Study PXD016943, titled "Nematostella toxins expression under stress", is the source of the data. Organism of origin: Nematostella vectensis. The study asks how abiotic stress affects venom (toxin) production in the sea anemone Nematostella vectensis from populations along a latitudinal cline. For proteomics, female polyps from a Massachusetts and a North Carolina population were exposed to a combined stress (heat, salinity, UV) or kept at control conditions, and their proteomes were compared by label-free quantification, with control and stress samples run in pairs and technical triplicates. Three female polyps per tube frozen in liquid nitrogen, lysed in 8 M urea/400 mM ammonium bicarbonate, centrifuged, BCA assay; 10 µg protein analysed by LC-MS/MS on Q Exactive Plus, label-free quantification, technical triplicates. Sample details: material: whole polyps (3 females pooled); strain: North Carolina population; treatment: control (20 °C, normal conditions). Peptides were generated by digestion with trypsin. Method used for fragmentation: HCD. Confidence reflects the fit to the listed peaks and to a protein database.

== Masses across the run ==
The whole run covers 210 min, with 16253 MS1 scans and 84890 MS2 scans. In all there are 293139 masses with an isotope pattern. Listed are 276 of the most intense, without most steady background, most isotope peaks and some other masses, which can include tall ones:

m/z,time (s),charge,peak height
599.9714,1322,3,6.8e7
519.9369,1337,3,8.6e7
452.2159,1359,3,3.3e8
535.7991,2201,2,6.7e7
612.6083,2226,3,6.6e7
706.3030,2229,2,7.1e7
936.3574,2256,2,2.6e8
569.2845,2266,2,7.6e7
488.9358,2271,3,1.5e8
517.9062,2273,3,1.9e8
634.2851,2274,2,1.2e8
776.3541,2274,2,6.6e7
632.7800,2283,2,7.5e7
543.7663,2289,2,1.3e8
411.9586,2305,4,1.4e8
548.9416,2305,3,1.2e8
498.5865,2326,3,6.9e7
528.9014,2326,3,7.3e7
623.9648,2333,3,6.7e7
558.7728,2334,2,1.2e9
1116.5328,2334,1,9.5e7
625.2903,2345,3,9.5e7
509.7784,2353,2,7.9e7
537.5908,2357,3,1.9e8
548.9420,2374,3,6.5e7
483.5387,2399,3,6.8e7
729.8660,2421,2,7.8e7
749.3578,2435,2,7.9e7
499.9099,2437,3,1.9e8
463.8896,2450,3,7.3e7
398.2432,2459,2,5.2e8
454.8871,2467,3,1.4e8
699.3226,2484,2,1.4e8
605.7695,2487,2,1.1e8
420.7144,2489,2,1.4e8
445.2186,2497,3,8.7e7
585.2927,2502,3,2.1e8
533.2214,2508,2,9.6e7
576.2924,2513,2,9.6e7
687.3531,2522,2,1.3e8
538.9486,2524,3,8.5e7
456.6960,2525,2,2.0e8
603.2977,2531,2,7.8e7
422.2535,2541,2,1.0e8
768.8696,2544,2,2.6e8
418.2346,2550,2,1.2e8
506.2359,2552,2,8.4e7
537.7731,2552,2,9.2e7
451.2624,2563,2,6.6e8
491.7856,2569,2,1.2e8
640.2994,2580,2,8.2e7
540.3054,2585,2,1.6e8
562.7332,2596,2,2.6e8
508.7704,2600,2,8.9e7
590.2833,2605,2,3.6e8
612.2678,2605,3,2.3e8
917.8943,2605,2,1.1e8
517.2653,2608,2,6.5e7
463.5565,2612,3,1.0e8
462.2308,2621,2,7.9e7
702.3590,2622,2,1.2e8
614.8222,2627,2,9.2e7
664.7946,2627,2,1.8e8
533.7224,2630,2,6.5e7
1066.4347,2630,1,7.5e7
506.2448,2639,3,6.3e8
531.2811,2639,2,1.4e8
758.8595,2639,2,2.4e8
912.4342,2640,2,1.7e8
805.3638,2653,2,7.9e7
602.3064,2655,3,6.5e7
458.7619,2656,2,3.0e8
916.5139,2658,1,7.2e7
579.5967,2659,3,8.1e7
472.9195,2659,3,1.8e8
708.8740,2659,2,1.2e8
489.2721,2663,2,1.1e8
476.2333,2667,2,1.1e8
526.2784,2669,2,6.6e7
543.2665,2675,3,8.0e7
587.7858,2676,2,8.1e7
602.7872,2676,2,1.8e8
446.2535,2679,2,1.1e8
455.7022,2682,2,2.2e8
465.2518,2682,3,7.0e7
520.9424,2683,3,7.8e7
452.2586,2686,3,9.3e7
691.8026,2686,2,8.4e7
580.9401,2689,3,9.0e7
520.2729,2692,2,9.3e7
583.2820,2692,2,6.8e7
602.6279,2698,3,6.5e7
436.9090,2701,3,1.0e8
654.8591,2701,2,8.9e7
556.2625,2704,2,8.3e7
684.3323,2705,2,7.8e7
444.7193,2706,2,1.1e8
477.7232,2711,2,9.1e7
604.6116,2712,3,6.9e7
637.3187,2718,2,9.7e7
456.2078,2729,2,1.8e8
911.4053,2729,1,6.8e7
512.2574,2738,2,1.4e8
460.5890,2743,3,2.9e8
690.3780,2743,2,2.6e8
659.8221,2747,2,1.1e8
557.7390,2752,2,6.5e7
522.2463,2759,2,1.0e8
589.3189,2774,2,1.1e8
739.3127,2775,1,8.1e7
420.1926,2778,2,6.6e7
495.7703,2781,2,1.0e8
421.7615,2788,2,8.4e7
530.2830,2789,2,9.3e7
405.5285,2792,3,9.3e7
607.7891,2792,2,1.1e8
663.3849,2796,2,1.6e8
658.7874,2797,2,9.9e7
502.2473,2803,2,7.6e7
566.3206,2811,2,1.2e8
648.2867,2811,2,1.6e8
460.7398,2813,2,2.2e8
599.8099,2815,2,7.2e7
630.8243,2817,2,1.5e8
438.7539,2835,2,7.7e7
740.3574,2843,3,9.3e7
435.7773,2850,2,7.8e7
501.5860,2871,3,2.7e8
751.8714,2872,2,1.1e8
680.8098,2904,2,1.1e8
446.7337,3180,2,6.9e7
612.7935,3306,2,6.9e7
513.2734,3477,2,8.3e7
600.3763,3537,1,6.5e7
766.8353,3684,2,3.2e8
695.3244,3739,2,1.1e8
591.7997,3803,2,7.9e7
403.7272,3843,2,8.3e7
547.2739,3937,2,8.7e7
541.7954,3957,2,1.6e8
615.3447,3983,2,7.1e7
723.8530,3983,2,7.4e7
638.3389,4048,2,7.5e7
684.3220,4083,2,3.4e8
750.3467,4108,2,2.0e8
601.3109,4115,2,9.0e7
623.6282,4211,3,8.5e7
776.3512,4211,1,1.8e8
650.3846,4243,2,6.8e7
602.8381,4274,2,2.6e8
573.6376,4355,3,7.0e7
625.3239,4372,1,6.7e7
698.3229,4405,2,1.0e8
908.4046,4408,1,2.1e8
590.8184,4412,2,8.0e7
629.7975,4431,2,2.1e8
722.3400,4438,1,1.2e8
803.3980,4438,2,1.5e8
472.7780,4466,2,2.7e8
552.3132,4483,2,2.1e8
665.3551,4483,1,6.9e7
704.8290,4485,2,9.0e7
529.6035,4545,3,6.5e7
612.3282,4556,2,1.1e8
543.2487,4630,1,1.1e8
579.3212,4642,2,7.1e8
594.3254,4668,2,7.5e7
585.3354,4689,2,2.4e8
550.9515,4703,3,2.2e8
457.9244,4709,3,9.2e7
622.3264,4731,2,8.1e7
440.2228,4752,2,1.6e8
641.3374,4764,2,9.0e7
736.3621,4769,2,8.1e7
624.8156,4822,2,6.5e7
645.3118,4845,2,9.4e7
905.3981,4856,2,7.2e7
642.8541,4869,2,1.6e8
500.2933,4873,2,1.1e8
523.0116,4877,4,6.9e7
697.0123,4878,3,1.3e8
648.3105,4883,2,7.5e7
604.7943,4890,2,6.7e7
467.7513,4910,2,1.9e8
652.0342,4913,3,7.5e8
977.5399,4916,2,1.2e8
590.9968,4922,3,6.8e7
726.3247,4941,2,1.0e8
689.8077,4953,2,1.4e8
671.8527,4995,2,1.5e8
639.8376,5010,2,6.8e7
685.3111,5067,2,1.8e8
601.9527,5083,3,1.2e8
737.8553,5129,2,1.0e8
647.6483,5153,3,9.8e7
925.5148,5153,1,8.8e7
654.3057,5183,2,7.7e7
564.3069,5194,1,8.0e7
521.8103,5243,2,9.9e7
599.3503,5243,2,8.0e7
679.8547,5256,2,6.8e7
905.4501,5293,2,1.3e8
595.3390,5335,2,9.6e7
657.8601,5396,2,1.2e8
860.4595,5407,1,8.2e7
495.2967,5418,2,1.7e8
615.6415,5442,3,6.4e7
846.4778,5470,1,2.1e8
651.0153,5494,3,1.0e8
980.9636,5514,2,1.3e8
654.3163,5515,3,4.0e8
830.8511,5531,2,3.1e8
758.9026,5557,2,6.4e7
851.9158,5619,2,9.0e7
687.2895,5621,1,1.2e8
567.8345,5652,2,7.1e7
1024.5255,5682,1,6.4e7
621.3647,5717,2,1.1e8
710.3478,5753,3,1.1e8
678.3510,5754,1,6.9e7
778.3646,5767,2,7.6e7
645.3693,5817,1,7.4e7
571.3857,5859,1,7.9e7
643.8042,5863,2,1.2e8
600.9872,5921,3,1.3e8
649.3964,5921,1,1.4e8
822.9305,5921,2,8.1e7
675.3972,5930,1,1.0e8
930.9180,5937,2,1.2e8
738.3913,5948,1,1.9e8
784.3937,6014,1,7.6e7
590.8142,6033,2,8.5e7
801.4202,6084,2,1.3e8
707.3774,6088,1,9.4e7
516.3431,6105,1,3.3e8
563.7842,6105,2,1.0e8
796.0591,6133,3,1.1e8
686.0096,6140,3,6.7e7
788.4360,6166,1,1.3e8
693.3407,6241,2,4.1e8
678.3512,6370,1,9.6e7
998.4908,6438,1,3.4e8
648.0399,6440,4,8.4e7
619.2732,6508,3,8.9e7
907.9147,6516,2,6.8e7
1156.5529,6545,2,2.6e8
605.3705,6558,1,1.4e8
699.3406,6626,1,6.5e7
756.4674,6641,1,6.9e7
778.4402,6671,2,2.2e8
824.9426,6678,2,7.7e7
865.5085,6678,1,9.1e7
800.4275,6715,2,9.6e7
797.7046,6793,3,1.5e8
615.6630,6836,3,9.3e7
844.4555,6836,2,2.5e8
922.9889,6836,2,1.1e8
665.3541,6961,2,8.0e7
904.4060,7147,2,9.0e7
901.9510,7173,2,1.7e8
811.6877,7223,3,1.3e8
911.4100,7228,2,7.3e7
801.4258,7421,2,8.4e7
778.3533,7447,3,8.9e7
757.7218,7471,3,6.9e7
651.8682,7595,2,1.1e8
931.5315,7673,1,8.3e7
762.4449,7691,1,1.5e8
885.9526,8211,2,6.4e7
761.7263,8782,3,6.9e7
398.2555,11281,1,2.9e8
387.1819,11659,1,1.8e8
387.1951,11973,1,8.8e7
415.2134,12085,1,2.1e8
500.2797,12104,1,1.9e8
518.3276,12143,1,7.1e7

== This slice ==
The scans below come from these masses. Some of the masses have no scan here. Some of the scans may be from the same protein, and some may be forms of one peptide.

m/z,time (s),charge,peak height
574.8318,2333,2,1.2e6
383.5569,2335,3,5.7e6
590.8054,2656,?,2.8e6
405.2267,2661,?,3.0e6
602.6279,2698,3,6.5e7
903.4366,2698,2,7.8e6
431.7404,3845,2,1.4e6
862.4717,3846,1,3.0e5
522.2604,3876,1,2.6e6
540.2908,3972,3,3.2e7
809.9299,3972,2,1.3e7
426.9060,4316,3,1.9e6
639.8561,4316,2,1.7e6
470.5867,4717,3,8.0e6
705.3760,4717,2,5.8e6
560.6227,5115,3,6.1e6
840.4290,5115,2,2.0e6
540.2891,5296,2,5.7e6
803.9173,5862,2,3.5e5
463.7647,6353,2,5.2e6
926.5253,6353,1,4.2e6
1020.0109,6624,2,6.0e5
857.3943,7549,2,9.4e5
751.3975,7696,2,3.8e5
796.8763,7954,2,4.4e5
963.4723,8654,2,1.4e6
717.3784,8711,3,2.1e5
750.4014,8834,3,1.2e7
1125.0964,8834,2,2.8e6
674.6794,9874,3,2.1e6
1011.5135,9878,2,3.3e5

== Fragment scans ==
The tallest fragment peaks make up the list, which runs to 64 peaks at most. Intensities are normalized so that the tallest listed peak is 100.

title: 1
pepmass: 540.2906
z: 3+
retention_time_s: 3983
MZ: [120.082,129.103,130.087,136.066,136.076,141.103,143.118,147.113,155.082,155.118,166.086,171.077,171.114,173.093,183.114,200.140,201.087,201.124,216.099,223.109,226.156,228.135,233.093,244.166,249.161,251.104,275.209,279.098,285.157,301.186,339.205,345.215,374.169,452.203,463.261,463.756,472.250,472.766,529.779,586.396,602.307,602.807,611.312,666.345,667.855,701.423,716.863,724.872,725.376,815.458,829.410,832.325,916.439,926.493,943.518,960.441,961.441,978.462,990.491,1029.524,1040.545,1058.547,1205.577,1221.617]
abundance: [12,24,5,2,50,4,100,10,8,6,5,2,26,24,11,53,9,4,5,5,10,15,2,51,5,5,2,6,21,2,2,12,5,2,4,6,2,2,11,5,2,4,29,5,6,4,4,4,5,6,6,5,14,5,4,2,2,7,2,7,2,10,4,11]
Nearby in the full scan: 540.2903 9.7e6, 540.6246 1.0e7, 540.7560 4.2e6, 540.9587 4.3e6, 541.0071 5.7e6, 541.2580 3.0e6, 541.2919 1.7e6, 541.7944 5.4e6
Annotation:
147.113 y(1) +K
244.166 y(2) +P
345.215 y(3) +T
586.396 y(5) +KL
701.423 y(6) +D
815.458 y(7) +N
943.518 y(8) +Q
1058.547 y(9) +D
529.779 y(9)++
1221.617 y(10) +Y
611.312 y(10)++
667.855 y(11)++ +I
724.872 y(12)++ +N
171.114 b(2) +GL
285.157 b(3) +N
129.103 y(1)-H2O
130.087 y(1)-NH3
226.156 y(2)-H2O
926.493 y(8)-NH3
463.261 y(8)-H2O++
463.756 y(8)-NH3++
1040.545 y(9)-H2O
602.307 y(10)-H2O++
143.118 a(2)
200.140 int(LN-CO)
228.135 int(LN)
251.104 int(YD-CO)
279.098 int(YD)
136.076 Y immonium
725.376 y(12)++ iso1
ID: GLNIYDQNDKLTPK
Assignment confidence: 0.99
From: FERM domain-containing protein (NEMVEDRAFT_v1g247943, A7SXF9)

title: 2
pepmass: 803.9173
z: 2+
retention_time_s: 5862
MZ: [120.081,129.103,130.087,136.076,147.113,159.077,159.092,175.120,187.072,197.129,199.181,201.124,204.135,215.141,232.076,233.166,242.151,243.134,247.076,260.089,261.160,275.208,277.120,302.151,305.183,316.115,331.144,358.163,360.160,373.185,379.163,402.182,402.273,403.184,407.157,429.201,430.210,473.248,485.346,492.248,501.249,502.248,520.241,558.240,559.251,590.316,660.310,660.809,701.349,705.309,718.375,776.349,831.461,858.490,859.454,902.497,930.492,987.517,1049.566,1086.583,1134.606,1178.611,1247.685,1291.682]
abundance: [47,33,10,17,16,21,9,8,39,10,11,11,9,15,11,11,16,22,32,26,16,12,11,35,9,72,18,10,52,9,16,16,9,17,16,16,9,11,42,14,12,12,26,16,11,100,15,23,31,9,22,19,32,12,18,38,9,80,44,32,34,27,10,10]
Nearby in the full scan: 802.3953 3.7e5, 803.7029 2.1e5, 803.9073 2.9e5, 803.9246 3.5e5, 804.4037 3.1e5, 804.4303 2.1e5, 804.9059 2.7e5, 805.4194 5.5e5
Annotation:
147.113 y(1) +K
204.135 y(2) +G
305.183 y(3) +T
590.316 y(6) +PST
718.375 y(7) +Q
831.461 y(8) +I
902.497 y(9) +A
1049.566 y(10) +F
1178.611 y(11) +E
187.072 b(2) +DA
316.115 b(3) +E
429.201 b(4) +L
558.240 b(5) +E
705.309 b(6) +F
776.349 b(7) +A
129.103 y(1)-H2O
130.087 y(1)-NH3
701.349 y(7)-NH3
159.077 a(2)
215.141 int(EL-CO)
242.151 int(IQ)
243.134 int(EL)
277.120 int(EF)
120.081 F immonium
ID: DAELEFAIQPSTTGK
Assignment confidence: 0.90
From: FERM domain-containing protein (NEMVEDRAFT_v1g247943, A7SXF9)

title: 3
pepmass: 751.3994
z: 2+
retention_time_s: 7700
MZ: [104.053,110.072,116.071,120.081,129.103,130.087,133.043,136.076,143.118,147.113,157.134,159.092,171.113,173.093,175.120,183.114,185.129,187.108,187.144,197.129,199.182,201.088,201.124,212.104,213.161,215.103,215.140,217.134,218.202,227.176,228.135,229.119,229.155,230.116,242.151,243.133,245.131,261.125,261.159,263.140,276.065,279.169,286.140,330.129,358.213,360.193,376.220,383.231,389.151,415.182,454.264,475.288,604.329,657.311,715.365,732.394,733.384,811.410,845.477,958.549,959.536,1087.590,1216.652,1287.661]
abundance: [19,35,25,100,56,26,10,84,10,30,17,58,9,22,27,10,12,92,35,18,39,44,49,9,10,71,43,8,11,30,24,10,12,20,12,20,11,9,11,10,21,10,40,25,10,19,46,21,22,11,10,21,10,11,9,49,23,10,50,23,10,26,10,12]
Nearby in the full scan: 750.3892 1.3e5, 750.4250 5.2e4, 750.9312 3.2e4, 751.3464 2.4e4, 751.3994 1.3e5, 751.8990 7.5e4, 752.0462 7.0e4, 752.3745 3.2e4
Annotation:
147.113 y(1) +K
376.220 y(3) +TQ
475.288 y(4) +V
604.329 y(5) +E
732.394 y(6) +Q
845.477 y(7) +I
958.549 y(8) +L
1087.590 y(9) +E
1216.652 y(10) +E
1287.661 y(11) +A
215.103 b(2) +DV
286.140 b(3) +A
415.182 b(4) +E
657.311 b(6) +EL
129.103 y(1)-H2O
130.087 y(1)-NH3
358.213 y(3)-H2O
715.365 y(6)-NH3
187.108 a(2)
330.129 int(AEE)
ID: DVAEELIQEVTQK
Assignment confidence: 0.99
From: FERM domain-containing protein (NEMVEDRAFT_v1g247943, A7SXF9)

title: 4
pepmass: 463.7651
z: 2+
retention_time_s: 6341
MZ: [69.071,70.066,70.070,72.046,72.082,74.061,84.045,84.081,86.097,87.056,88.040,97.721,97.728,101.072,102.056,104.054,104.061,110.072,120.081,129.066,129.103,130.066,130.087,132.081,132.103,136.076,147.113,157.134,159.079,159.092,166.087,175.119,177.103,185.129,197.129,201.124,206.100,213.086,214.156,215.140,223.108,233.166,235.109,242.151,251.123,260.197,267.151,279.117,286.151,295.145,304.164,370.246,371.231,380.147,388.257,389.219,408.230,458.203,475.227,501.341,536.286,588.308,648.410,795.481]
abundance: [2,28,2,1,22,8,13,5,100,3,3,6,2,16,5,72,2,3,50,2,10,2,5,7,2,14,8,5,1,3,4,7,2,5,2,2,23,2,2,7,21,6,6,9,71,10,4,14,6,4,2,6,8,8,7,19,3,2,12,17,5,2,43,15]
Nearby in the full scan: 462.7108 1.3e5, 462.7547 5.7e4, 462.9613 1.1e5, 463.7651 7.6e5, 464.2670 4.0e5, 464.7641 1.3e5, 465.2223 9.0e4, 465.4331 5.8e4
Annotation:
147.113 y(1) +K
260.197 y(2) +I
388.257 y(3) +Q
501.341 y(4) +L
648.410 y(5) +F
795.481 y(6) +F
279.117 b(2) +MF
129.103 y(1)-H2O
130.087 y(1)-NH3
370.246 y(3)-H2O
371.231 y(3)-NH3
251.123 a(2)
214.156 int(LQ-CO)
242.151 int(LQ)
267.151 int(FF-CO)
295.145 int(FF)
389.219 int(FLQ)
408.230 int(FFL)
536.286 int(FFLQ)
84.045 Q-NH3 immonium
84.081 K-NH3 immonium
86.097 L/I immonium
101.072 Q immonium
104.054 M immonium
120.081 F immonium
ID: MFFLQIK
Assignment confidence: 0.99
From: FERM domain-containing protein (NEMVEDRAFT_v1g247943, A7SXF9)

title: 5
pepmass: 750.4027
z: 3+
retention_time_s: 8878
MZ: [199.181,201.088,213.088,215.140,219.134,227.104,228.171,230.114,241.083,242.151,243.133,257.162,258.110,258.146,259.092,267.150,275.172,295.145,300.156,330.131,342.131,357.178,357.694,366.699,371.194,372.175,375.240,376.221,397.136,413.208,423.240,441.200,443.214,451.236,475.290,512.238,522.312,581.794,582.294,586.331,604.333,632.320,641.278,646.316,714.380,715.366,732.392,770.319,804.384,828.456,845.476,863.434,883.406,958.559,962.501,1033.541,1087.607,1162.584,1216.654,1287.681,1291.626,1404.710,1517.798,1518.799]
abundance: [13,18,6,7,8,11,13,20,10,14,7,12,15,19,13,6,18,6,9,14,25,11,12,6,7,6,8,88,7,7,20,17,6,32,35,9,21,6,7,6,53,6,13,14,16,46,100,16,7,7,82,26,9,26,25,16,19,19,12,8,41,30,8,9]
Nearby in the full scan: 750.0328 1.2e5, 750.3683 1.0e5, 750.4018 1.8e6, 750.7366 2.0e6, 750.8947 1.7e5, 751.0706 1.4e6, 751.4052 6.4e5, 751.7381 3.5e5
Relative to scan 3, this peptide measures about 747.40 Da heavier. Recurring here: that scan's y(4), y(5), y(6), y(7), y(8), y(9), y(10) and y(11). Moved by the same mass: scan 3's b(2) to 962.501 (b(8) here), b(3) to 1033.541 (b(9) here), b(4) to 1162.584 (b(10) here), b(6) to 1404.710 (b(12) here).
Annotation:
275.172 y(2) +QK
376.221 y(3) +T
475.290 y(4) +V
604.333 y(5) +E
732.392 y(6) +Q
366.699 y(6)++
845.476 y(7) +I
423.240 y(7)++
958.559 y(8) +L
1087.607 y(9) +E
1216.654 y(10) +E
1287.681 y(11) +A
228.171 b(2) +VK
375.240 b(3) +F
522.312 b(4) +F
863.434 b(7) +PED
962.501 b(8) +V
1033.541 b(9) +A
1162.584 b(10) +E
581.794 b(10)++
1291.626 b(11) +E
646.316 b(11)++
1404.710 b(12) +L
1517.798 b(13) +I
257.162 y(2)-H2O
258.146 y(2)-NH3
714.380 y(6)-H2O
715.366 y(6)-NH3
357.694 y(6)-H2O++
828.456 y(7)-NH3
201.088 int(AE)
215.140 int(EL-CO)
227.104 int(PE)
230.114 int(TQ)
241.083 int(EE-H2O)
242.151 int(IQ)
243.133 int(EL)
258.110 int(QE)
259.092 int(EE)
267.150 int(FF-CO)
295.145 int(FF)
300.156 int(VAE)
330.131 int(AEE)
342.131 int(PED)
357.178 int(QEV)
371.194 int(IQE)
372.175 int(EEL)
441.200 int(PEDV)
443.214 int(AEEL)
512.238 int(PEDVA)
641.278 int(PEDVAE)
582.294 b(10)++ iso1
1518.799 b(13) iso1
ID: VKFFPEDVAEELIQEVTQK
Assignment confidence: 0.99
From: FERM domain-containing protein (NEMVEDRAFT_v1g247943, A7SXF9)

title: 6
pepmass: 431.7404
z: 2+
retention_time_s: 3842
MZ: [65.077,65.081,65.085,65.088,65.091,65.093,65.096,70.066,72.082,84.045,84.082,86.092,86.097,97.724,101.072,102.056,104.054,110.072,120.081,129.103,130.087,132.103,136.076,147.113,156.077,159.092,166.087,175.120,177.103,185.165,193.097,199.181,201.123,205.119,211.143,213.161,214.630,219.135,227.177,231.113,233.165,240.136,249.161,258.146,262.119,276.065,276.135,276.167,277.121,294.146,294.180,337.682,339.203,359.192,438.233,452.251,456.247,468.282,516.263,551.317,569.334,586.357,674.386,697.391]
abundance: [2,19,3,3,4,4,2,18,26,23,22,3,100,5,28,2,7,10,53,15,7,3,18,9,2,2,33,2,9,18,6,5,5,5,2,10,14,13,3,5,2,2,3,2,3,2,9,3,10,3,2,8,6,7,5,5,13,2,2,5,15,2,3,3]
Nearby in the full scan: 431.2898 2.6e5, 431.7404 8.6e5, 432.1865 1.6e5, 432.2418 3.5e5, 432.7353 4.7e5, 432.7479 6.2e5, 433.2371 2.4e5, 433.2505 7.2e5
Annotation:
166.087 y(1) +F
294.146 y(2) +Q
258.146 b(2) +KE
359.192 b(3) +T
456.247 b(4) +P
569.334 b(5) +L
697.391 b(6) +Q
276.135 y(2)-H2O
277.121 y(2)-NH3
240.136 b(2)-H2O
438.233 b(4)-H2O
551.317 b(5)-H2O
276.167 b(5)-H2O++
211.143 int(PL)
339.203 int(PLQ)
70.066 P immonium
84.045 E-H2O immonium
84.082 K-NH3 immonium
86.097 L/I immonium
101.072 Q immonium
102.056 E immonium
120.081 F immonium
ID: KETPLQF
Assignment confidence: 0.95
From: FERM domain-containing protein (NEMVEDRAFT_v1g247943, A7SXF9)

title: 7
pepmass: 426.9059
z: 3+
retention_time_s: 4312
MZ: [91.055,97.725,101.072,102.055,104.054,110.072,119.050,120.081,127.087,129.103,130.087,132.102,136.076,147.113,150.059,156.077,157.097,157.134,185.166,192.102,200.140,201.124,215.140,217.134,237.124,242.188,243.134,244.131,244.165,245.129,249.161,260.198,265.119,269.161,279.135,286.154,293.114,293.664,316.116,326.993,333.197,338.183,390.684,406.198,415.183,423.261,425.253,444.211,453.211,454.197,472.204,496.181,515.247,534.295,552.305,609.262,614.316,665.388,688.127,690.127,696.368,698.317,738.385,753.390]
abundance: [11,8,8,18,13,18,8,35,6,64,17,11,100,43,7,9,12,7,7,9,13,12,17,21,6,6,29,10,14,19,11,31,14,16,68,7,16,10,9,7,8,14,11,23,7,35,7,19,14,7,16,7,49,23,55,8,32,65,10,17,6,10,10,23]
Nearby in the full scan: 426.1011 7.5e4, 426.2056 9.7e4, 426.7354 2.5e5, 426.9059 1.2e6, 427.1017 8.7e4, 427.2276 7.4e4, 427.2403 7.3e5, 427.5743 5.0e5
Annotation:
147.113 y(1) +K
260.198 y(2) +L
423.261 y(3) +Y
552.305 y(4) +E
665.388 y(5) +I
333.197 y(5)++
200.140 b(2) +AK
444.211 b(4) +ED
515.247 b(5) +A
614.316 b(6) +V
129.103 y(1)-H2O
130.087 y(1)-NH3
242.188 y(2)-H2O
534.295 y(4)-H2O
215.140 int(IE-CO)
243.134 int(IE)
265.119 int(EY-CO)
293.114 int(EY)
316.116 int(EDA)
406.198 int(IEY)
415.183 int(EDAV)
102.055 E immonium
136.076 Y immonium
ID: AKEDAVIEYLK
Assignment confidence: 0.99
From: FERM domain-containing protein (NEMVEDRAFT_v1g247943, A7SXF9)

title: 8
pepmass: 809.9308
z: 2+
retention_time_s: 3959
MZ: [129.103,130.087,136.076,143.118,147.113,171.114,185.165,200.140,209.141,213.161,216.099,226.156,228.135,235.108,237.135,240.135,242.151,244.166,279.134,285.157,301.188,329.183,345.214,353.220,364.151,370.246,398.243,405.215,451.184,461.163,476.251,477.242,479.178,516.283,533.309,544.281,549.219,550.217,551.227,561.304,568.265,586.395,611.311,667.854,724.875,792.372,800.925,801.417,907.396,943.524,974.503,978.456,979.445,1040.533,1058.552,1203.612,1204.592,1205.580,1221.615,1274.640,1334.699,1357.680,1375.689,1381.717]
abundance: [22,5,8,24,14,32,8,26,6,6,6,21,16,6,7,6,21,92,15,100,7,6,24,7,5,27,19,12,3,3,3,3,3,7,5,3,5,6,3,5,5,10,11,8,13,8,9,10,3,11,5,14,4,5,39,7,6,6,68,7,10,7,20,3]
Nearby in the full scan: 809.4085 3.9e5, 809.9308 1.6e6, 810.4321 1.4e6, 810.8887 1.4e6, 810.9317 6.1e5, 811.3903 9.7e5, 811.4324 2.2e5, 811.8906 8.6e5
Same neutral mass as scan 1, in a different charge state and at about the same time. The peaks in common include that scan's y(3), y(5), y(8), y(9), y(10), y(10)++, y(11)++ and y(12)++.
Annotation:
147.113 y(1) +K
244.166 y(2) +P
345.214 y(3) +T
586.395 y(5) +KL
943.524 y(8) +QND
1058.552 y(9) +D
1221.615 y(10) +Y
611.311 y(10)++
1334.699 y(11) +I
667.854 y(11)++
724.875 y(12)++ +N
171.114 b(2) +GL
285.157 b(3) +N
398.243 b(4) +I
561.304 b(5) +Y
1274.640 b(11)
1375.689 b(12) +T
129.103 y(1)-H2O
130.087 y(1)-NH3
226.156 y(2)-H2O
1040.533 y(9)-H2O
1203.612 y(10)-H2O
1204.592 y(10)-NH3
544.281 b(5)-NH3
1357.680 b(12)-H2O
143.118 a(2)
370.246 a(4)
533.309 a(5)
800.925 precursor-H2O++
801.417 precursor-NH3++
200.140 int(LN-CO)
228.135 int(LN)
136.076 Y immonium
ID: GLNIYDQNDKLTPK
Assignment confidence: 0.99
From: FERM domain-containing protein (NEMVEDRAFT_v1g247943, A7SXF9)

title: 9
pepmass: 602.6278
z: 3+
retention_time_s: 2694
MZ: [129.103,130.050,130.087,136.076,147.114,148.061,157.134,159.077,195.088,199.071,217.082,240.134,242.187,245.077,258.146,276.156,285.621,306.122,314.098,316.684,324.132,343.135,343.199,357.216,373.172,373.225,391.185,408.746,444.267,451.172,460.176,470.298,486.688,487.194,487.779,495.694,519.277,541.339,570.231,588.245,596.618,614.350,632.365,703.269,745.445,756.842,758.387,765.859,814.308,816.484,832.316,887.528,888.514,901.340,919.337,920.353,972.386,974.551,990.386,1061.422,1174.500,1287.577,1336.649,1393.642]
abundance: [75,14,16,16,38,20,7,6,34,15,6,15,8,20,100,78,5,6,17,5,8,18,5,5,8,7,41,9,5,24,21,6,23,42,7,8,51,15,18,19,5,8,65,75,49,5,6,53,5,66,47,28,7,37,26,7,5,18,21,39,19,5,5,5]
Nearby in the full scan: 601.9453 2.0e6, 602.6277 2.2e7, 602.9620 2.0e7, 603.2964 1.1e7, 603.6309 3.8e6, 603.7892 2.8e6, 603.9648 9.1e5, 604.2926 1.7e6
Annotation:
147.114 y(1) +K
276.156 y(2) +E
391.185 y(3) +D
519.277 y(4) +K
632.365 y(5) +I
316.684 y(5)++
745.445 y(6) +L
373.225 y(6)++
816.484 y(7) +A
408.746 y(7)++
887.528 y(8) +A
444.267 y(8)++
974.551 y(9) +S
487.779 y(9)++
195.088 b(2) +HG
324.132 b(3) +E
487.194 b(4) +Y
588.245 b(5) +T
703.269 b(6) +D
832.316 b(7) +E
919.337 b(8) +S
460.176 b(8)++
990.386 b(9) +A
495.694 b(9)++
1061.422 b(10) +A
1174.500 b(11) +L
1287.577 b(12) +I
765.859 b(14)++ +KD
129.103 y(1)-H2O
130.087 y(1)-NH3
258.146 y(2)-H2O
373.172 y(3)-H2O
614.350 y(5)-H2O
306.122 b(3)-H2O
570.231 b(5)-H2O
285.621 b(5)-H2O++
343.135 b(6)-H2O++
814.308 b(7)-H2O
901.340 b(8)-H2O
451.172 b(8)-H2O++
972.386 b(9)-H2O
486.688 b(9)-H2O++
756.842 b(14)-H2O++
596.618 precursor-H2O+++
159.077 int(SA)
199.071 int(TD-H2O)
217.082 int(TD)
242.187 int(IK)
245.077 int(DE)
343.199 int(SAAL)
357.216 int(IKD)
470.298 int(LIKD)
136.076 Y immonium
ID: HGEYTDESAALIKDEK
Assignment confidence: 0.99
From: FERM domain-containing protein (NEMVEDRAFT_v1g247943, A7SXF9)

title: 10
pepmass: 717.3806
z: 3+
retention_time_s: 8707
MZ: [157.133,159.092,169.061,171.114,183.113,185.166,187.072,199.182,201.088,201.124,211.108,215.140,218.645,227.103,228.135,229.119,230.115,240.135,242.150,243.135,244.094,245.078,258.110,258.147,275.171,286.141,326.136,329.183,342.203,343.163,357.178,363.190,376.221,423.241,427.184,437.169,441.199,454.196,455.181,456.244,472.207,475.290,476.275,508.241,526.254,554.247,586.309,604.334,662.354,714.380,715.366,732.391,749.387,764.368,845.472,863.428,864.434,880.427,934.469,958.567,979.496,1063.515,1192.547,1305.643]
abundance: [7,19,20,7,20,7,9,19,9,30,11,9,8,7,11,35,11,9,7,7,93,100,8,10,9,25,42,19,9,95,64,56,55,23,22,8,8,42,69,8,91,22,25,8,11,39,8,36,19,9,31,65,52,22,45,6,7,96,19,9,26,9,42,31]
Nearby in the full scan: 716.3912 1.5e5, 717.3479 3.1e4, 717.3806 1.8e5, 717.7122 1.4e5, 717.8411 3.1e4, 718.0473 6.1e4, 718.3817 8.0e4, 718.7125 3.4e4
Compared with scan 5, this peptide measures about 99.07 Da lighter. Shared peaks include scan 5's y(2), y(3), y(4), y(5), y(6), y(7) and y(8). Moved by the same mass: scan 5's b(4) to 423.241 (b(3) here), b(7) to 764.368 (b(6) here), b(8) to 863.428 (b(7) here), b(9) to 934.469 (b(8) here), b(10) to 1063.515 (b(9) here).
Annotation:
275.171 y(2) +QK
376.221 y(3) +T
475.290 y(4) +V
604.334 y(5) +E
732.391 y(6) +Q
845.472 y(7) +I
958.567 y(8) +L
864.434 y(15)++
423.241 b(3) +KFF
764.368 b(6) +PED
863.428 b(7) +V
934.469 b(8) +A
1063.515 b(9) +E
1192.547 b(10) +E
1305.643 b(11) +L
258.147 y(2)-NH3
586.309 y(5)-H2O
714.380 y(6)-H2O
715.366 y(6)-NH3
286.141 int(DVA)
329.183 int(VTQ)
357.178 int(QEV)
441.199 int(PEDV)
ID: KFFPEDVAEELIQEVTQK
Assignment confidence: 0.99
From: FERM domain-containing protein (NEMVEDRAFT_v1g247943, A7SXF9)

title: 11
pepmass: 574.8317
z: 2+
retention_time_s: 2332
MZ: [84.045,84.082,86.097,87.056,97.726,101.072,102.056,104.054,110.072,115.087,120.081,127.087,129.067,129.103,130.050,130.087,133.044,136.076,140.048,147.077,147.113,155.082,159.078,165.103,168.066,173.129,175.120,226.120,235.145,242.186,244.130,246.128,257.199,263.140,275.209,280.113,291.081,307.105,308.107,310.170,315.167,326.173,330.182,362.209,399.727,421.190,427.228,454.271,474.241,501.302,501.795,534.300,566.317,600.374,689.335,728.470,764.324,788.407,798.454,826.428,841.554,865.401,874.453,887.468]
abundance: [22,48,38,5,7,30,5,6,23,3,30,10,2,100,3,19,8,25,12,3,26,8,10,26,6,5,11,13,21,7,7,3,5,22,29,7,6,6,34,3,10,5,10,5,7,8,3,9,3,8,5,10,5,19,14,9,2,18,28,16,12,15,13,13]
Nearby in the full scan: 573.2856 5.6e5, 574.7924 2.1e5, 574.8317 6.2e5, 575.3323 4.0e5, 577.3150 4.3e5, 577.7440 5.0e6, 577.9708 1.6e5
Annotation:
147.113 y(1) +K
275.209 y(2) +K
600.374 y(5) +PID
728.470 y(6) +K
841.554 y(7) +I
308.107 b(2) +FC(cam)
421.190 b(3) +I
874.453 b(7)
129.103 y(1)-H2O
130.087 y(1)-NH3
257.199 y(2)-H2O
280.113 a(2)
566.317 precursor-NH3++
326.173 int(PID)
454.271 int(KPID)
84.082 K-NH3 immonium
86.097 L/I immonium
120.081 F immonium
133.044 C(cam) immonium
ID: FC(cam)IKPIDKK
Assignment confidence: 0.99
From: FERM domain-containing protein (NEMVEDRAFT_v1g247943, A7SXF9)

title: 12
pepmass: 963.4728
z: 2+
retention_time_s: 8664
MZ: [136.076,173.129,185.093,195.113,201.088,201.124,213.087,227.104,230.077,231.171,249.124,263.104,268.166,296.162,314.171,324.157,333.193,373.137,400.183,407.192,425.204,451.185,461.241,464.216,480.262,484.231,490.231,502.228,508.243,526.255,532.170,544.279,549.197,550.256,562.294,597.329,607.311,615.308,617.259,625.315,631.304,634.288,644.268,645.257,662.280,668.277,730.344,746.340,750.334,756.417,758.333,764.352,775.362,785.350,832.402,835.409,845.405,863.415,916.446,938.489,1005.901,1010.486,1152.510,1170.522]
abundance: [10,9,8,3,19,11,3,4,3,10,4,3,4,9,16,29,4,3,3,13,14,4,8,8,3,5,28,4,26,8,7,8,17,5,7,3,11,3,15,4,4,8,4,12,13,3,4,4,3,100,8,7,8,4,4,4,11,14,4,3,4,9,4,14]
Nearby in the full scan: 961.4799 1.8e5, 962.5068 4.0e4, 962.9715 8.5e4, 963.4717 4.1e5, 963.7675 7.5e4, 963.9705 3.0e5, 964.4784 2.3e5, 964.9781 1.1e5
Annotation:
231.171 y(2) +VL
756.417 y(7)
916.446 y(8) +C(cam)
201.088 b(2) +EA
314.171 b(3) +I
461.241 b(4) +F
562.294 b(5) +T
764.352 b(7) +SD
863.415 b(8) +V
1010.486 b(9) +F
1170.522 b(10) +C(cam)
296.162 b(3)-H2O
544.279 b(5)-H2O
631.304 b(6)-H2O
746.340 b(7)-H2O
845.405 b(8)-H2O
1152.510 b(10)-H2O
173.129 int(TV-CO)
195.113 int(PP)
201.124 int(TV)
227.104 int(PE)
249.124 int(FT)
324.157 int(PPE)
425.204 int(PPET)
451.185 int(FTSD)
526.255 int(PPETT)
ID: EAIFTSDVFC(cam)PPETTVL
Assignment confidence: 0.99
From: FERM domain-containing protein (NEMVEDRAFT_v1g247943, A7SXF9)

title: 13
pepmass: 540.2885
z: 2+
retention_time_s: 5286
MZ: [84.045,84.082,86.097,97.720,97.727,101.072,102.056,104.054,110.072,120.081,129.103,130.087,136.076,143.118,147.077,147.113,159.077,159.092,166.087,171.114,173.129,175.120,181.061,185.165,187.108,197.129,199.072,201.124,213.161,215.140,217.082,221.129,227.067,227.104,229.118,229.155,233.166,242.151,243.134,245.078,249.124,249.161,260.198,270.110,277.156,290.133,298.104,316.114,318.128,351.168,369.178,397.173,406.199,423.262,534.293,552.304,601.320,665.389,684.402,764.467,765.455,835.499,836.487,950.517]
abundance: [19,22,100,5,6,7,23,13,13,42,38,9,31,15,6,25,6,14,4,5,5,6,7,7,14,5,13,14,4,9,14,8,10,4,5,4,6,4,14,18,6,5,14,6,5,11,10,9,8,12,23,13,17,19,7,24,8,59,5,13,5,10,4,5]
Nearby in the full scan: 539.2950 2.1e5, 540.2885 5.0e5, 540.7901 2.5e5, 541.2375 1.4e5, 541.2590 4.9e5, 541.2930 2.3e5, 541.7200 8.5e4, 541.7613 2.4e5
Against scan 7, this peptide measures about 199.13 Da lighter. The peaks in common include scan 7's y(1), y(2), y(3), y(4) and y(5). Shifted by that mass: that scan's b(4) to 245.078 (b(2) here), b(5) to 316.114 (b(3) here).
Annotation:
147.113 y(1) +K
260.198 y(2) +L
423.262 y(3) +Y
552.304 y(4) +E
665.389 y(5) +I
835.499 y(7) +AV
950.517 y(8) +D
245.078 b(2) +ED
316.114 b(3) +A
129.103 y(1)-H2O
130.087 y(1)-NH3
534.293 y(4)-H2O
227.067 b(2)-H2O
298.104 b(3)-H2O
397.173 b(4)-H2O
102.056 a(1)
217.082 a(2)
143.118 int(AV-CO)
171.114 int(AV)
185.165 int(VI-CO)
213.161 int(VI)
215.140 int(IE-CO)
243.134 int(IE)
249.161 int(YL-CO)
277.156 int(YL)
406.199 int(IEY)
84.045 E-H2O immonium
84.082 K-NH3 immonium
86.097 L/I immonium
136.076 Y immonium
ID: EDAVIEYLK
Assignment confidence: 0.99
From: FERM domain-containing protein (NEMVEDRAFT_v1g247943, A7SXF9)

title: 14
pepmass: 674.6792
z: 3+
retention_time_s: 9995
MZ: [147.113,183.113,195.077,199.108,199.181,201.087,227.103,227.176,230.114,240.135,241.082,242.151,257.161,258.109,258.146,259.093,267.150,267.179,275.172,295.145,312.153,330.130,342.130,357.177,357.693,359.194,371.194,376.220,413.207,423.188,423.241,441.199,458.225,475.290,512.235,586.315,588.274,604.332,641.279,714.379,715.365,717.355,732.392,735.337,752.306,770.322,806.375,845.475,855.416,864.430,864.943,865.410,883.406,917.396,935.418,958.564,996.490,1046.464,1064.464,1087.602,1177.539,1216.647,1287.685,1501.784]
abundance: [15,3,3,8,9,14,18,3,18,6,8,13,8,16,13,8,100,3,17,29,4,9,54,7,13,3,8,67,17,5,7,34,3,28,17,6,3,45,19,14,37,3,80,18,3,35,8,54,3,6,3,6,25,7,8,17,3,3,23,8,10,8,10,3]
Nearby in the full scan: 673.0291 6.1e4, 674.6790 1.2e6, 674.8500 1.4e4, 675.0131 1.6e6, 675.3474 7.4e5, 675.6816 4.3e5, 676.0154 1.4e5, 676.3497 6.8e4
Against scan 10, the neutral mass is about 128.10 Da lighter. Recurring here: that scan's y(2), y(3), y(4), y(5), y(6), y(7) and y(8). Shifted by that mass: that scan's b(3) to 295.145 (b(2) here), b(7) to 735.337 (b(6) here), b(8) to 806.375 (b(7) here), b(9) to 935.418 (b(8) here), b(10) to 1064.464 (b(9) here).
Annotation:
147.113 y(1) +K
275.172 y(2) +Q
376.220 y(3) +T
475.290 y(4) +V
604.332 y(5) +E
732.392 y(6) +Q
845.475 y(7) +I
423.241 y(7)++
958.564 y(8) +L
1087.602 y(9) +E
1216.647 y(10) +E
1287.685 y(11) +A
1501.784 y(13) +DV
295.145 b(2) +FF
735.337 b(6)
806.375 b(7) +A
935.418 b(8) +E
1064.464 b(9) +E
1177.539 b(10) +L
257.161 y(2)-H2O
258.146 y(2)-NH3
359.194 y(3)-NH3
714.379 y(6)-H2O
715.365 y(6)-NH3
357.693 y(6)-H2O++
267.150 a(2)
199.108 int(PE-CO)
199.181 int(LI-CO)
201.087 int(AE)
227.103 int(PE)
227.176 int(LI)
230.114 int(TQ)
241.082 int(EE-H2O)
242.151 int(IQ)
258.109 int(QE)
259.093 int(EE)
330.130 int(AEE)
342.130 int(PED)
357.177 int(QEV)
371.194 int(IQE)
441.199 int(PEDV)
458.225 int(QEVT)
512.235 int(PEDVA)
641.279 int(PEDVAE)
ID: FFPEDVAEELIQEVTQK
Assignment confidence: 0.99
From: FERM domain-containing protein (NEMVEDRAFT_v1g247943, A7SXF9)

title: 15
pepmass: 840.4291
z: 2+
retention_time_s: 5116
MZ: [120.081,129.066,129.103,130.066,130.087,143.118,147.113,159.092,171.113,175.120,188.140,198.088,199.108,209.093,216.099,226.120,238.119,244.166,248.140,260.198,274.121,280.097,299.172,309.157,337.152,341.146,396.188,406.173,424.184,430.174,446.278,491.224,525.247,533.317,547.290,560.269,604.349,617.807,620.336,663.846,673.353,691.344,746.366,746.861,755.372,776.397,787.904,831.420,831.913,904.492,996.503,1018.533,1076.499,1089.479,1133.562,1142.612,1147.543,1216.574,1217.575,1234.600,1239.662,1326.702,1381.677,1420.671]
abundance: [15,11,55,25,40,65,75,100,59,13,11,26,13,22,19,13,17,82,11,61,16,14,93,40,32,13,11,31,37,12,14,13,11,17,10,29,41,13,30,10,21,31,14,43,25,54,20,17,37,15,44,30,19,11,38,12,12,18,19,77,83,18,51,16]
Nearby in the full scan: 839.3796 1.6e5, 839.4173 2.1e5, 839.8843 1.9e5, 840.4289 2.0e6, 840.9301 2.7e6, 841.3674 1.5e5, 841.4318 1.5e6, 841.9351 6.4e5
Annotation:
147.113 y(1) +K
260.198 y(2) +L
446.278 y(3) +W
604.349 y(5) +AS
776.397 y(7) +GD
904.492 y(8) +K
1018.533 y(9) +N
1133.562 y(10) +D
1234.600 y(11) +T
617.807 y(11)++
1381.677 y(12) +F
691.344 y(12)++
755.372 y(13)++ +Q
171.113 b(2) +GL
299.172 b(3) +Q
547.290 b(5) +FT
1076.499 b(10)
1147.543 b(11) +A
129.103 y(1)-H2O
130.087 y(1)-NH3
1217.575 y(11)-NH3
746.366 y(13)-H2O++
746.861 y(13)-NH3++
1216.574 b(12)-H2O
143.118 a(2)
831.420 precursor-H2O++
831.913 precursor-NH3++
274.121 int(SW)
120.081 F immonium
159.092 W immonium
ID: GLQFTDNKGDASWLK
Assignment confidence: 0.99
From: FERM domain-containing protein (NEMVEDRAFT_v1g247943, A7SXF9)

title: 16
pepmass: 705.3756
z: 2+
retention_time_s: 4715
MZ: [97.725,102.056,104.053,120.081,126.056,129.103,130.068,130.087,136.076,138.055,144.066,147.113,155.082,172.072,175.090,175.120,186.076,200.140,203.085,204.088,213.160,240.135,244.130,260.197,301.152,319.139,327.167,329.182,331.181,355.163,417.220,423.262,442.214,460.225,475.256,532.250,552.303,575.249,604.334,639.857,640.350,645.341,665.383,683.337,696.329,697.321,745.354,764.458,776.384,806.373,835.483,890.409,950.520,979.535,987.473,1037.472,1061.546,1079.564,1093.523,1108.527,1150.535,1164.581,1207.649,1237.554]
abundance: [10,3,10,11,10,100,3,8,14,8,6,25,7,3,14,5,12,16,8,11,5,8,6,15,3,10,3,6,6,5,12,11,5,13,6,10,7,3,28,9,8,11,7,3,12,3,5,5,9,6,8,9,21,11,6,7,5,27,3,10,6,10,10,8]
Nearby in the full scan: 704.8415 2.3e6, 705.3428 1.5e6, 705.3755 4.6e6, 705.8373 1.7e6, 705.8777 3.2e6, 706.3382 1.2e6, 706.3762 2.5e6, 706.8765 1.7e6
Compared with scan 7, this peptide measures about 131.04 Da heavier. The peaks in common include scan 7's y(1), y(2), y(3), y(4) and y(5). Moved by the same mass: that scan's b(2) to 331.181 (b(3) here), b(4) to 575.249 (b(5) here), b(6) to 745.354 (b(7) here).
Annotation:
147.113 y(1) +K
260.197 y(2) +L
423.262 y(3) +Y
552.303 y(4) +E
665.383 y(5) +I
764.458 y(6) +V
835.483 y(7) +A
950.520 y(8) +D
1079.564 y(9) +E
1207.649 y(10) +K
604.334 y(10)++
639.857 y(11)++ +A
203.085 b(2) +MA
331.181 b(3) +K
460.225 b(4) +E
575.249 b(5) +D
745.354 b(7) +AV
987.473 b(9) +IE
1150.535 b(10) +Y
129.103 y(1)-H2O
130.087 y(1)-NH3
1061.546 y(9)-H2O
442.214 b(4)-H2O
175.090 a(2)
200.140 int(AK)
213.160 int(VI)
329.182 int(AKE)
102.056 E immonium
104.053 M immonium
136.076 Y immonium
ID: MAKEDAVIEYLK
Assignment confidence: 0.99
From: FERM domain-containing protein (NEMVEDRAFT_v1g247943, A7SXF9)

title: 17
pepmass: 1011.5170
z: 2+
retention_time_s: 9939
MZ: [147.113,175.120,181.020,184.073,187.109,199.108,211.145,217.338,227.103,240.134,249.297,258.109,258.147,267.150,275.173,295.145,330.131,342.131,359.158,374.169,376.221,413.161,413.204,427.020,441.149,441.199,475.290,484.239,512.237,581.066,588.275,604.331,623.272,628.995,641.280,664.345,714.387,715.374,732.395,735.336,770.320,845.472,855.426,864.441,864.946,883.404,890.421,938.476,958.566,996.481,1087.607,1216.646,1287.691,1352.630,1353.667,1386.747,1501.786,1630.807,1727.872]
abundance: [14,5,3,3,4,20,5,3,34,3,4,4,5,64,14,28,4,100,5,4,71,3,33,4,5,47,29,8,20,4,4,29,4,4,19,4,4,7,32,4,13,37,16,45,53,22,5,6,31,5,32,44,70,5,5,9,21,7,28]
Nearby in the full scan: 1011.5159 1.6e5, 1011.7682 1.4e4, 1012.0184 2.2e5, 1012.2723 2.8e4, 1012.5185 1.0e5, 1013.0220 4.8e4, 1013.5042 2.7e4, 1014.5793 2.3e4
The same neutral mass as scan 14, at another charge. Shared peaks include scan 14's y(5), y(6), y(7), y(8), y(9), y(10), y(11) and y(13).
Annotation:
147.113 y(1) +K
275.173 y(2) +Q
376.221 y(3) +T
475.290 y(4) +V
604.331 y(5) +E
732.395 y(6) +Q
845.472 y(7) +I
958.566 y(8) +L
1087.607 y(9) +E
1216.646 y(10) +E
1287.691 y(11) +A
1386.747 y(12) +V
1501.786 y(13) +D
1630.807 y(14) +E
1727.872 y(15) +P
864.441 y(15)++
295.145 b(2) +FF
735.336 b(6)
258.147 y(2)-NH3
714.387 y(6)-H2O
267.150 a(2)
199.108 int(PE-CO)
227.103 int(PE)
258.109 int(QE)
330.131 int(AEE)
342.131 int(PED)
374.169 int(FPE)
441.199 int(PEDV)
512.237 int(PEDVA)
641.280 int(PEDVAE)
864.946 y(15)++ iso1
ID: FFPEDVAEELIQEVTQK
Assignment confidence: 0.99
From: FERM domain-containing protein (NEMVEDRAFT_v1g247943, A7SXF9)

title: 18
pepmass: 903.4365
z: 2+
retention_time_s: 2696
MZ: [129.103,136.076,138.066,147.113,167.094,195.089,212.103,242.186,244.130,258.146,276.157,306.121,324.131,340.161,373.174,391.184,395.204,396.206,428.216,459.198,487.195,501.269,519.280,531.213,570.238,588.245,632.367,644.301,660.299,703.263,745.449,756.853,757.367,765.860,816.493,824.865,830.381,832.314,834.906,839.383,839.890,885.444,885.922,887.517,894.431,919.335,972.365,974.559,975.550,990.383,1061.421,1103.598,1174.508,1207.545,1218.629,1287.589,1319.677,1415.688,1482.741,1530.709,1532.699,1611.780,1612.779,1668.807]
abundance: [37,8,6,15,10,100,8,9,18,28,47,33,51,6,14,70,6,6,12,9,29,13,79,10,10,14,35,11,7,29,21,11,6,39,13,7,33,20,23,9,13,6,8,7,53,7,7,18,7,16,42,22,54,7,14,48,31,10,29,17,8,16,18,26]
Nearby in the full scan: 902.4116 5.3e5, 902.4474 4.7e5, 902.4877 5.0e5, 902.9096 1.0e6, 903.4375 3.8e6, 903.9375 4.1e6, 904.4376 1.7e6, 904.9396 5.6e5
The same neutral mass as scan 9, in a different charge state and at about the same time. Recurring here: scan 9's y(2), y(3), y(4), y(5), y(6), y(7), y(8) and y(9).
Annotation:
147.113 y(1) +K
276.157 y(2) +E
391.184 y(3) +D
519.280 y(4) +K
632.367 y(5) +I
745.449 y(6) +L
816.493 y(7) +A
887.517 y(8) +A
974.559 y(9) +S
1103.598 y(10) +E
1218.629 y(11) +D
1319.677 y(12) +T
1482.741 y(13) +Y
1611.780 y(14) +E
1668.807 y(15) +G
834.906 y(15)++
195.089 b(2) +HG
324.131 b(3) +E
487.195 b(4) +Y
588.245 b(5) +T
832.314 b(7) +DE
990.383 b(9) +SA
1061.421 b(10) +A
531.213 b(10)++
1174.508 b(11) +L
1287.589 b(12) +I
644.301 b(12)++
1415.688 b(13) +K
1530.709 b(14) +D
765.860 b(14)++
830.381 b(15)++ +E
129.103 y(1)-H2O
258.146 y(2)-H2O
373.174 y(3)-H2O
501.269 y(4)-H2O
306.121 b(3)-H2O
570.238 b(5)-H2O
972.365 b(9)-H2O
756.853 b(14)-H2O++
167.094 a(2)
459.198 a(4)
894.431 precursor-H2O++
242.186 int(IK)
244.130 int(KD)
136.076 Y immonium
1612.779 y(14) iso1
ID: HGEYTDESAALIKDEK
Assignment confidence: 0.99
From: FERM domain-containing protein (NEMVEDRAFT_v1g247943, A7SXF9)

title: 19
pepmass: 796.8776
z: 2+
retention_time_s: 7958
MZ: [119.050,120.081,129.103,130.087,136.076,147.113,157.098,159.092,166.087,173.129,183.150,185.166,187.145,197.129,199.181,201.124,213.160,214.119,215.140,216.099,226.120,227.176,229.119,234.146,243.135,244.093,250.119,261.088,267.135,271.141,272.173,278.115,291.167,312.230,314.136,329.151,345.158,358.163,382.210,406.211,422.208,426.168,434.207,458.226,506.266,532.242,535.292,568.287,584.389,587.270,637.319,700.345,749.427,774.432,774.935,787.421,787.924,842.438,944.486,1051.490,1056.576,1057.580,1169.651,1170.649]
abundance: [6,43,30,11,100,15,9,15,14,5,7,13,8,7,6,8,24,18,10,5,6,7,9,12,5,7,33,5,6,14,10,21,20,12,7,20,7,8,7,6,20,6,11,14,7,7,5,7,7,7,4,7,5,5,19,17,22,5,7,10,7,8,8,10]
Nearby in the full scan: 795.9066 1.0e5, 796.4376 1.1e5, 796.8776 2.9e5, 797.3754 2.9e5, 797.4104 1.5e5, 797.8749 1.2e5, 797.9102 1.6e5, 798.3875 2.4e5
Annotation:
166.087 y(1) +F
329.151 y(2) +Y
215.140 b(2) +IT
458.226 b(4) +QD
1051.490 b(9)
426.168 y(3)-NH3
197.129 b(2)-H2O
187.145 a(2)
271.141 int(GVN)
358.163 int(DLE)
434.207 int(YGVN)
120.081 F immonium
136.076 Y immonium
ID: ITQDLEMYGVNYF
Assignment confidence: 0.90
From: FERM domain-containing protein (NEMVEDRAFT_v1g247943, A7SXF9)

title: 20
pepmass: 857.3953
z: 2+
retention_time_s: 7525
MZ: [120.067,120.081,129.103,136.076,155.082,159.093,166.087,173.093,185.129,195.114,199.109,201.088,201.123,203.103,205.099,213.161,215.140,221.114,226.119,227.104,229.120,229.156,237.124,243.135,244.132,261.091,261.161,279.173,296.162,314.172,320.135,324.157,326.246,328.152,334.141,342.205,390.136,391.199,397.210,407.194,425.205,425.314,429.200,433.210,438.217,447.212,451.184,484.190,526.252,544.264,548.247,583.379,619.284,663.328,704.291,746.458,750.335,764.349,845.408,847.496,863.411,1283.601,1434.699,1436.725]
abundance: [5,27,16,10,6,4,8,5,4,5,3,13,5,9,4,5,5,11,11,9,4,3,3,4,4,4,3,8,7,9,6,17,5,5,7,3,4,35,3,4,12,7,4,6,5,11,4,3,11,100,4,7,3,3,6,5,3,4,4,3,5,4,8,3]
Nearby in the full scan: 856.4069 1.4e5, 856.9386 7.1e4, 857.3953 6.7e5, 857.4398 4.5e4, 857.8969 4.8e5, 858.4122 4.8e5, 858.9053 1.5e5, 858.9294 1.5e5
Relative to scan 12, this peptide measures about 212.15 Da lighter. The peaks in common include that scan's b(2), b(3), b(7) and b(8). Shifted by that mass: scan 12's y(7) to 544.264 (y(5) here), y(8) to 704.291 (y(6) here).
Annotation:
120.067 y(1) +T
221.114 y(2) +T
447.212 y(4) +PE
544.264 y(5) +P
704.291 y(6) +C(cam)
201.088 b(2) +EA
314.172 b(3) +I
764.349 b(7)
863.411 b(8) +V
203.103 y(2)-H2O
429.200 y(4)-H2O
526.252 y(5)-H2O
296.162 b(3)-H2O
845.408 b(8)-H2O
173.093 a(2)
185.129 int(AI)
195.114 int(PP)
199.109 int(PE-CO)
227.104 int(PE)
261.161 int(IF)
324.157 int(PPE)
328.152 int(PET)
425.205 int(PPET)
451.184 int(FTSD)
484.190 int(C(cam)PPE)
120.081 F immonium
ID: EAIFTSDVFC(cam)PPETT
Assignment confidence: 0.99
From: FERM domain-containing protein (NEMVEDRAFT_v1g247943, A7SXF9)

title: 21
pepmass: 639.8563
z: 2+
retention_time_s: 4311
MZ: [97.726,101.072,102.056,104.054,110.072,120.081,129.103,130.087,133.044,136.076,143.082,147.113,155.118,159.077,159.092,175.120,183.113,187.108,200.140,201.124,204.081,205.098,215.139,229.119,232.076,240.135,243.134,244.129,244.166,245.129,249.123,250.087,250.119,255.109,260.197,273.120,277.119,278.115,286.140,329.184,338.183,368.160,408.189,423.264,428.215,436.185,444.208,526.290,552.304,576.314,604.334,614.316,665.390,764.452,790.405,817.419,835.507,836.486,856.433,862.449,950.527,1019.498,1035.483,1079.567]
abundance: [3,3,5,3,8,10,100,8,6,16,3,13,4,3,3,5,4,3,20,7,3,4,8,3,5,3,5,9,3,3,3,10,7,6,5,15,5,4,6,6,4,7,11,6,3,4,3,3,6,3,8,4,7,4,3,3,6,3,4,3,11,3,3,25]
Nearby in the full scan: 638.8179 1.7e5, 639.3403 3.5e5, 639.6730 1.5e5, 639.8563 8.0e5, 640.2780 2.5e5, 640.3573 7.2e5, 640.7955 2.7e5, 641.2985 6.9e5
Same neutral mass as scan 7, in a different charge state and at about the same time. Recurring here: that scan's b(2), b(4), b(6), y(1), y(2), y(3), y(4) and y(5).
Annotation:
147.113 y(1) +K
260.197 y(2) +L
423.264 y(3) +Y
552.304 y(4) +E
665.390 y(5) +I
764.452 y(6) +V
950.527 y(8) +DA
1079.567 y(9) +E
604.334 y(10)++ +K
200.140 b(2) +AK
329.184 b(3) +E
444.208 b(4) +D
614.316 b(6) +AV
856.433 b(8) +IE
1019.498 b(9) +Y
129.103 y(1)-H2O
130.087 y(1)-NH3
183.113 b(2)-NH3
249.123 b(5)-H2O++
286.140 int(DAV)
102.056 E immonium
136.076 Y immonium
ID: AKEDAVIEYLK
Assignment confidence: 0.99
From: FERM domain-containing protein (NEMVEDRAFT_v1g247943, A7SXF9)

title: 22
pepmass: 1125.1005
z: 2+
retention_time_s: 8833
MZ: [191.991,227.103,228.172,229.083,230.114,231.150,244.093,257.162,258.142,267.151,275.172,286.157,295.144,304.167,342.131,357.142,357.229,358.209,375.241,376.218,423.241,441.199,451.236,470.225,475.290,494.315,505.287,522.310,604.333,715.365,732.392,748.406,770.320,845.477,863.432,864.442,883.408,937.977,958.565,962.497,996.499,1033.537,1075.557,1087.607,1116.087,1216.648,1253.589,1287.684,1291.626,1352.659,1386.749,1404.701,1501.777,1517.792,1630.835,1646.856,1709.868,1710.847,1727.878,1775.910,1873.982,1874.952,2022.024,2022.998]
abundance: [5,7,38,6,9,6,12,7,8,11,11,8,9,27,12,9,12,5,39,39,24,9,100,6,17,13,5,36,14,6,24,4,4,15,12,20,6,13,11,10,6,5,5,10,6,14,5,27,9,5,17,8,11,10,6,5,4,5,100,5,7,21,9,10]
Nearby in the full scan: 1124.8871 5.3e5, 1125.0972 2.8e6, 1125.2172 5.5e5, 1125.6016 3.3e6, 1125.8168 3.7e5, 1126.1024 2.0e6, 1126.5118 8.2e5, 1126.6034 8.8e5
Same neutral mass as scan 5, at another charge. Recurring here: scan 5's y(4), y(5), y(6), y(7), y(8), y(9), y(10) and y(11).
Annotation:
275.172 y(2) +QK
376.218 y(3) +T
475.290 y(4) +V
604.333 y(5) +E
732.392 y(6) +Q
845.477 y(7) +I
958.565 y(8) +L
1087.607 y(9) +E
1216.648 y(10) +E
1287.684 y(11) +A
1386.749 y(12) +V
1501.777 y(13) +D
1630.835 y(14) +E
1727.878 y(15) +P
864.442 y(15)++
1874.952 y(16) +F
937.977 y(16)++
2022.024 y(17) +F
1075.557 y(18)++ +K
228.172 b(2) +VK
375.241 b(3) +F
522.310 b(4) +F
748.406 b(6) +PE
863.432 b(7) +D
962.497 b(8) +V
1033.537 b(9) +A
1291.626 b(11) +EE
1404.701 b(12) +L
1517.792 b(13) +I
1873.982 b(16) +QEV
257.162 y(2)-H2O
258.142 y(2)-NH3
715.365 y(6)-NH3
1709.868 y(15)-H2O
1710.847 y(15)-NH3
357.229 b(3)-H2O
358.209 b(3)-NH3
505.287 b(4)-NH3
494.315 a(4)
1116.087 precursor-H2O++
227.103 int(PE)
230.114 int(TQ)
267.151 int(FF-CO)
295.144 int(FF)
342.131 int(PED)
423.241 int(KFF)
441.199 int(PEDV)
ID: VKFFPEDVAEELIQEVTQK
Assignment confidence: 0.99
From: FERM domain-containing protein (NEMVEDRAFT_v1g247943, A7SXF9)

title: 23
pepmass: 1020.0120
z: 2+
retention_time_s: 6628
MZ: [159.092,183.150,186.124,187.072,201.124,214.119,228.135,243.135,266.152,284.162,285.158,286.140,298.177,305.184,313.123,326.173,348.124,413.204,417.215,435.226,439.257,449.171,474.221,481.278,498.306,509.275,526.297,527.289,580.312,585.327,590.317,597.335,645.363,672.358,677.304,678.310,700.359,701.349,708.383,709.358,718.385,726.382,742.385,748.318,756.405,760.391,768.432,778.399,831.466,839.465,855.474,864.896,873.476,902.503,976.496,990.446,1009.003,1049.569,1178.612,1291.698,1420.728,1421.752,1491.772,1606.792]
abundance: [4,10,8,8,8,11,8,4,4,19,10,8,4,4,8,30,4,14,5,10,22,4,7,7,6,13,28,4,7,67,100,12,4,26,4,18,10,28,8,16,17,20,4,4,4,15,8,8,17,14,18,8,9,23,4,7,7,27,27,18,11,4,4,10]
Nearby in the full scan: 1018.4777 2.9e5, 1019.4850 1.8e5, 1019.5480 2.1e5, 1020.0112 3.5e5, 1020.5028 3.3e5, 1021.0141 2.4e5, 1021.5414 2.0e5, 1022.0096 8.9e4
Against scan 2, this peptide measures about 432.19 Da heavier. Recurring here: that scan's y(3), y(6), y(7), y(8), y(9), y(10) and y(11). Moved by the same mass: scan 2's b(3) to 748.318 (b(7) here), b(5) to 990.446 (b(9) here).
Annotation:
305.184 y(3) +TGK
590.317 y(6) +PST
718.385 y(7) +Q
831.466 y(8) +I
902.503 y(9) +A
1049.569 y(10) +F
1178.612 y(11) +E
1291.698 y(12) +L
1420.728 y(13) +E
1491.772 y(14) +A
1606.792 y(15) +D
201.124 b(2) +VT
748.318 b(7)
990.446 b(9) +LE
186.124 y(2)-H2O
700.359 y(7)-H2O
701.349 y(7)-NH3
284.162 b(3)-H2O
286.140 int(PST)
348.124 int(TMD)
449.171 int(TTMD)
ID: VTTMDAELEFAIQPSTTGK
Assignment confidence: 0.99
From: FERM domain-containing protein (NEMVEDRAFT_v1g247943, A7SXF9)

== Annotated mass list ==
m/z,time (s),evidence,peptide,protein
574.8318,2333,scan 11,FC(cam)IKPIDKK,FERM domain-containing protein (A7SXF9)
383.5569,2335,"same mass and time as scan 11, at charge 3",FC(cam)IKPIDKK,FERM domain-containing protein (A7SXF9)
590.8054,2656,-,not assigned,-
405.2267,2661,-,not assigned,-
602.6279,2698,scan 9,HGEYTDESAALIKDEK,FERM domain-containing protein (A7SXF9)
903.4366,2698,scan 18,HGEYTDESAALIKDEK,FERM domain-containing protein (A7SXF9)
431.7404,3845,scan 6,KETPLQF,FERM domain-containing protein (A7SXF9)
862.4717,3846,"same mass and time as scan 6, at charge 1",KETPLQF,FERM domain-containing protein (A7SXF9)
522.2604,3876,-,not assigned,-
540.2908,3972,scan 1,GLNIYDQNDKLTPK,FERM domain-containing protein (A7SXF9)
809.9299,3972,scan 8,GLNIYDQNDKLTPK,FERM domain-containing protein (A7SXF9)
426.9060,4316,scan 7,AKEDAVIEYLK,FERM domain-containing protein (A7SXF9)
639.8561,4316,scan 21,AKEDAVIEYLK,FERM domain-containing protein (A7SXF9)
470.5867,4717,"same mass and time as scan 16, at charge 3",MAKEDAVIEYLK,FERM domain-containing protein (A7SXF9)
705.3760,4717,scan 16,MAKEDAVIEYLK,FERM domain-containing protein (A7SXF9)
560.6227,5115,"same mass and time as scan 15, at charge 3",GLQFTDNKGDASWLK,FERM domain-containing protein (A7SXF9)
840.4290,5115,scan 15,GLQFTDNKGDASWLK,FERM domain-containing protein (A7SXF9)
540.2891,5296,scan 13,EDAVIEYLK,FERM domain-containing protein (A7SXF9)
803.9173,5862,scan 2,DAELEFAIQPSTTGK,FERM domain-containing protein (A7SXF9)
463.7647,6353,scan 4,MFFLQIK,FERM domain-containing protein (A7SXF9)
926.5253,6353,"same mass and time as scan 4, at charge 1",MFFLQIK,FERM domain-containing protein (A7SXF9)
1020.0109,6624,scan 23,VTTMDAELEFAIQPSTTGK,FERM domain-containing protein (A7SXF9)
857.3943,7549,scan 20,EAIFTSDVFC(cam)PPETT,FERM domain-containing protein (A7SXF9)
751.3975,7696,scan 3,DVAEELIQEVTQK,FERM domain-containing protein (A7SXF9)
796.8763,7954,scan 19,ITQDLEMYGVNYF,FERM domain-containing protein (A7SXF9)
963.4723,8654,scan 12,EAIFTSDVFC(cam)PPETTVL,FERM domain-containing protein (A7SXF9)
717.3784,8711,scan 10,KFFPEDVAEELIQEVTQK,FERM domain-containing protein (A7SXF9)
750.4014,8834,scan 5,VKFFPEDVAEELIQEVTQK,FERM domain-containing protein (A7SXF9)
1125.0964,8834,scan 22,VKFFPEDVAEELIQEVTQK,FERM domain-containing protein (A7SXF9)
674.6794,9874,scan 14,FFPEDVAEELIQEVTQK,FERM domain-containing protein (A7SXF9)
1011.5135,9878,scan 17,FFPEDVAEELIQEVTQK,FERM domain-containing protein (A7SXF9)

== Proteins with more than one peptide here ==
- Scans 1, 2, 3, 4, 5, 6, 7, 8, 9, 10, 11, 12, 13, 14, 15, 16, 17, 18, 19, 20, 21, 22 and 23: 18 peptides of FERM domain-containing protein (NEMVEDRAFT_v1g247943, A7SXF9). These scans cover residues 9-27, 50-64, 76-82, 86-128, 138-153, 184-208, 226-239 and 257-265 of its 581 residues.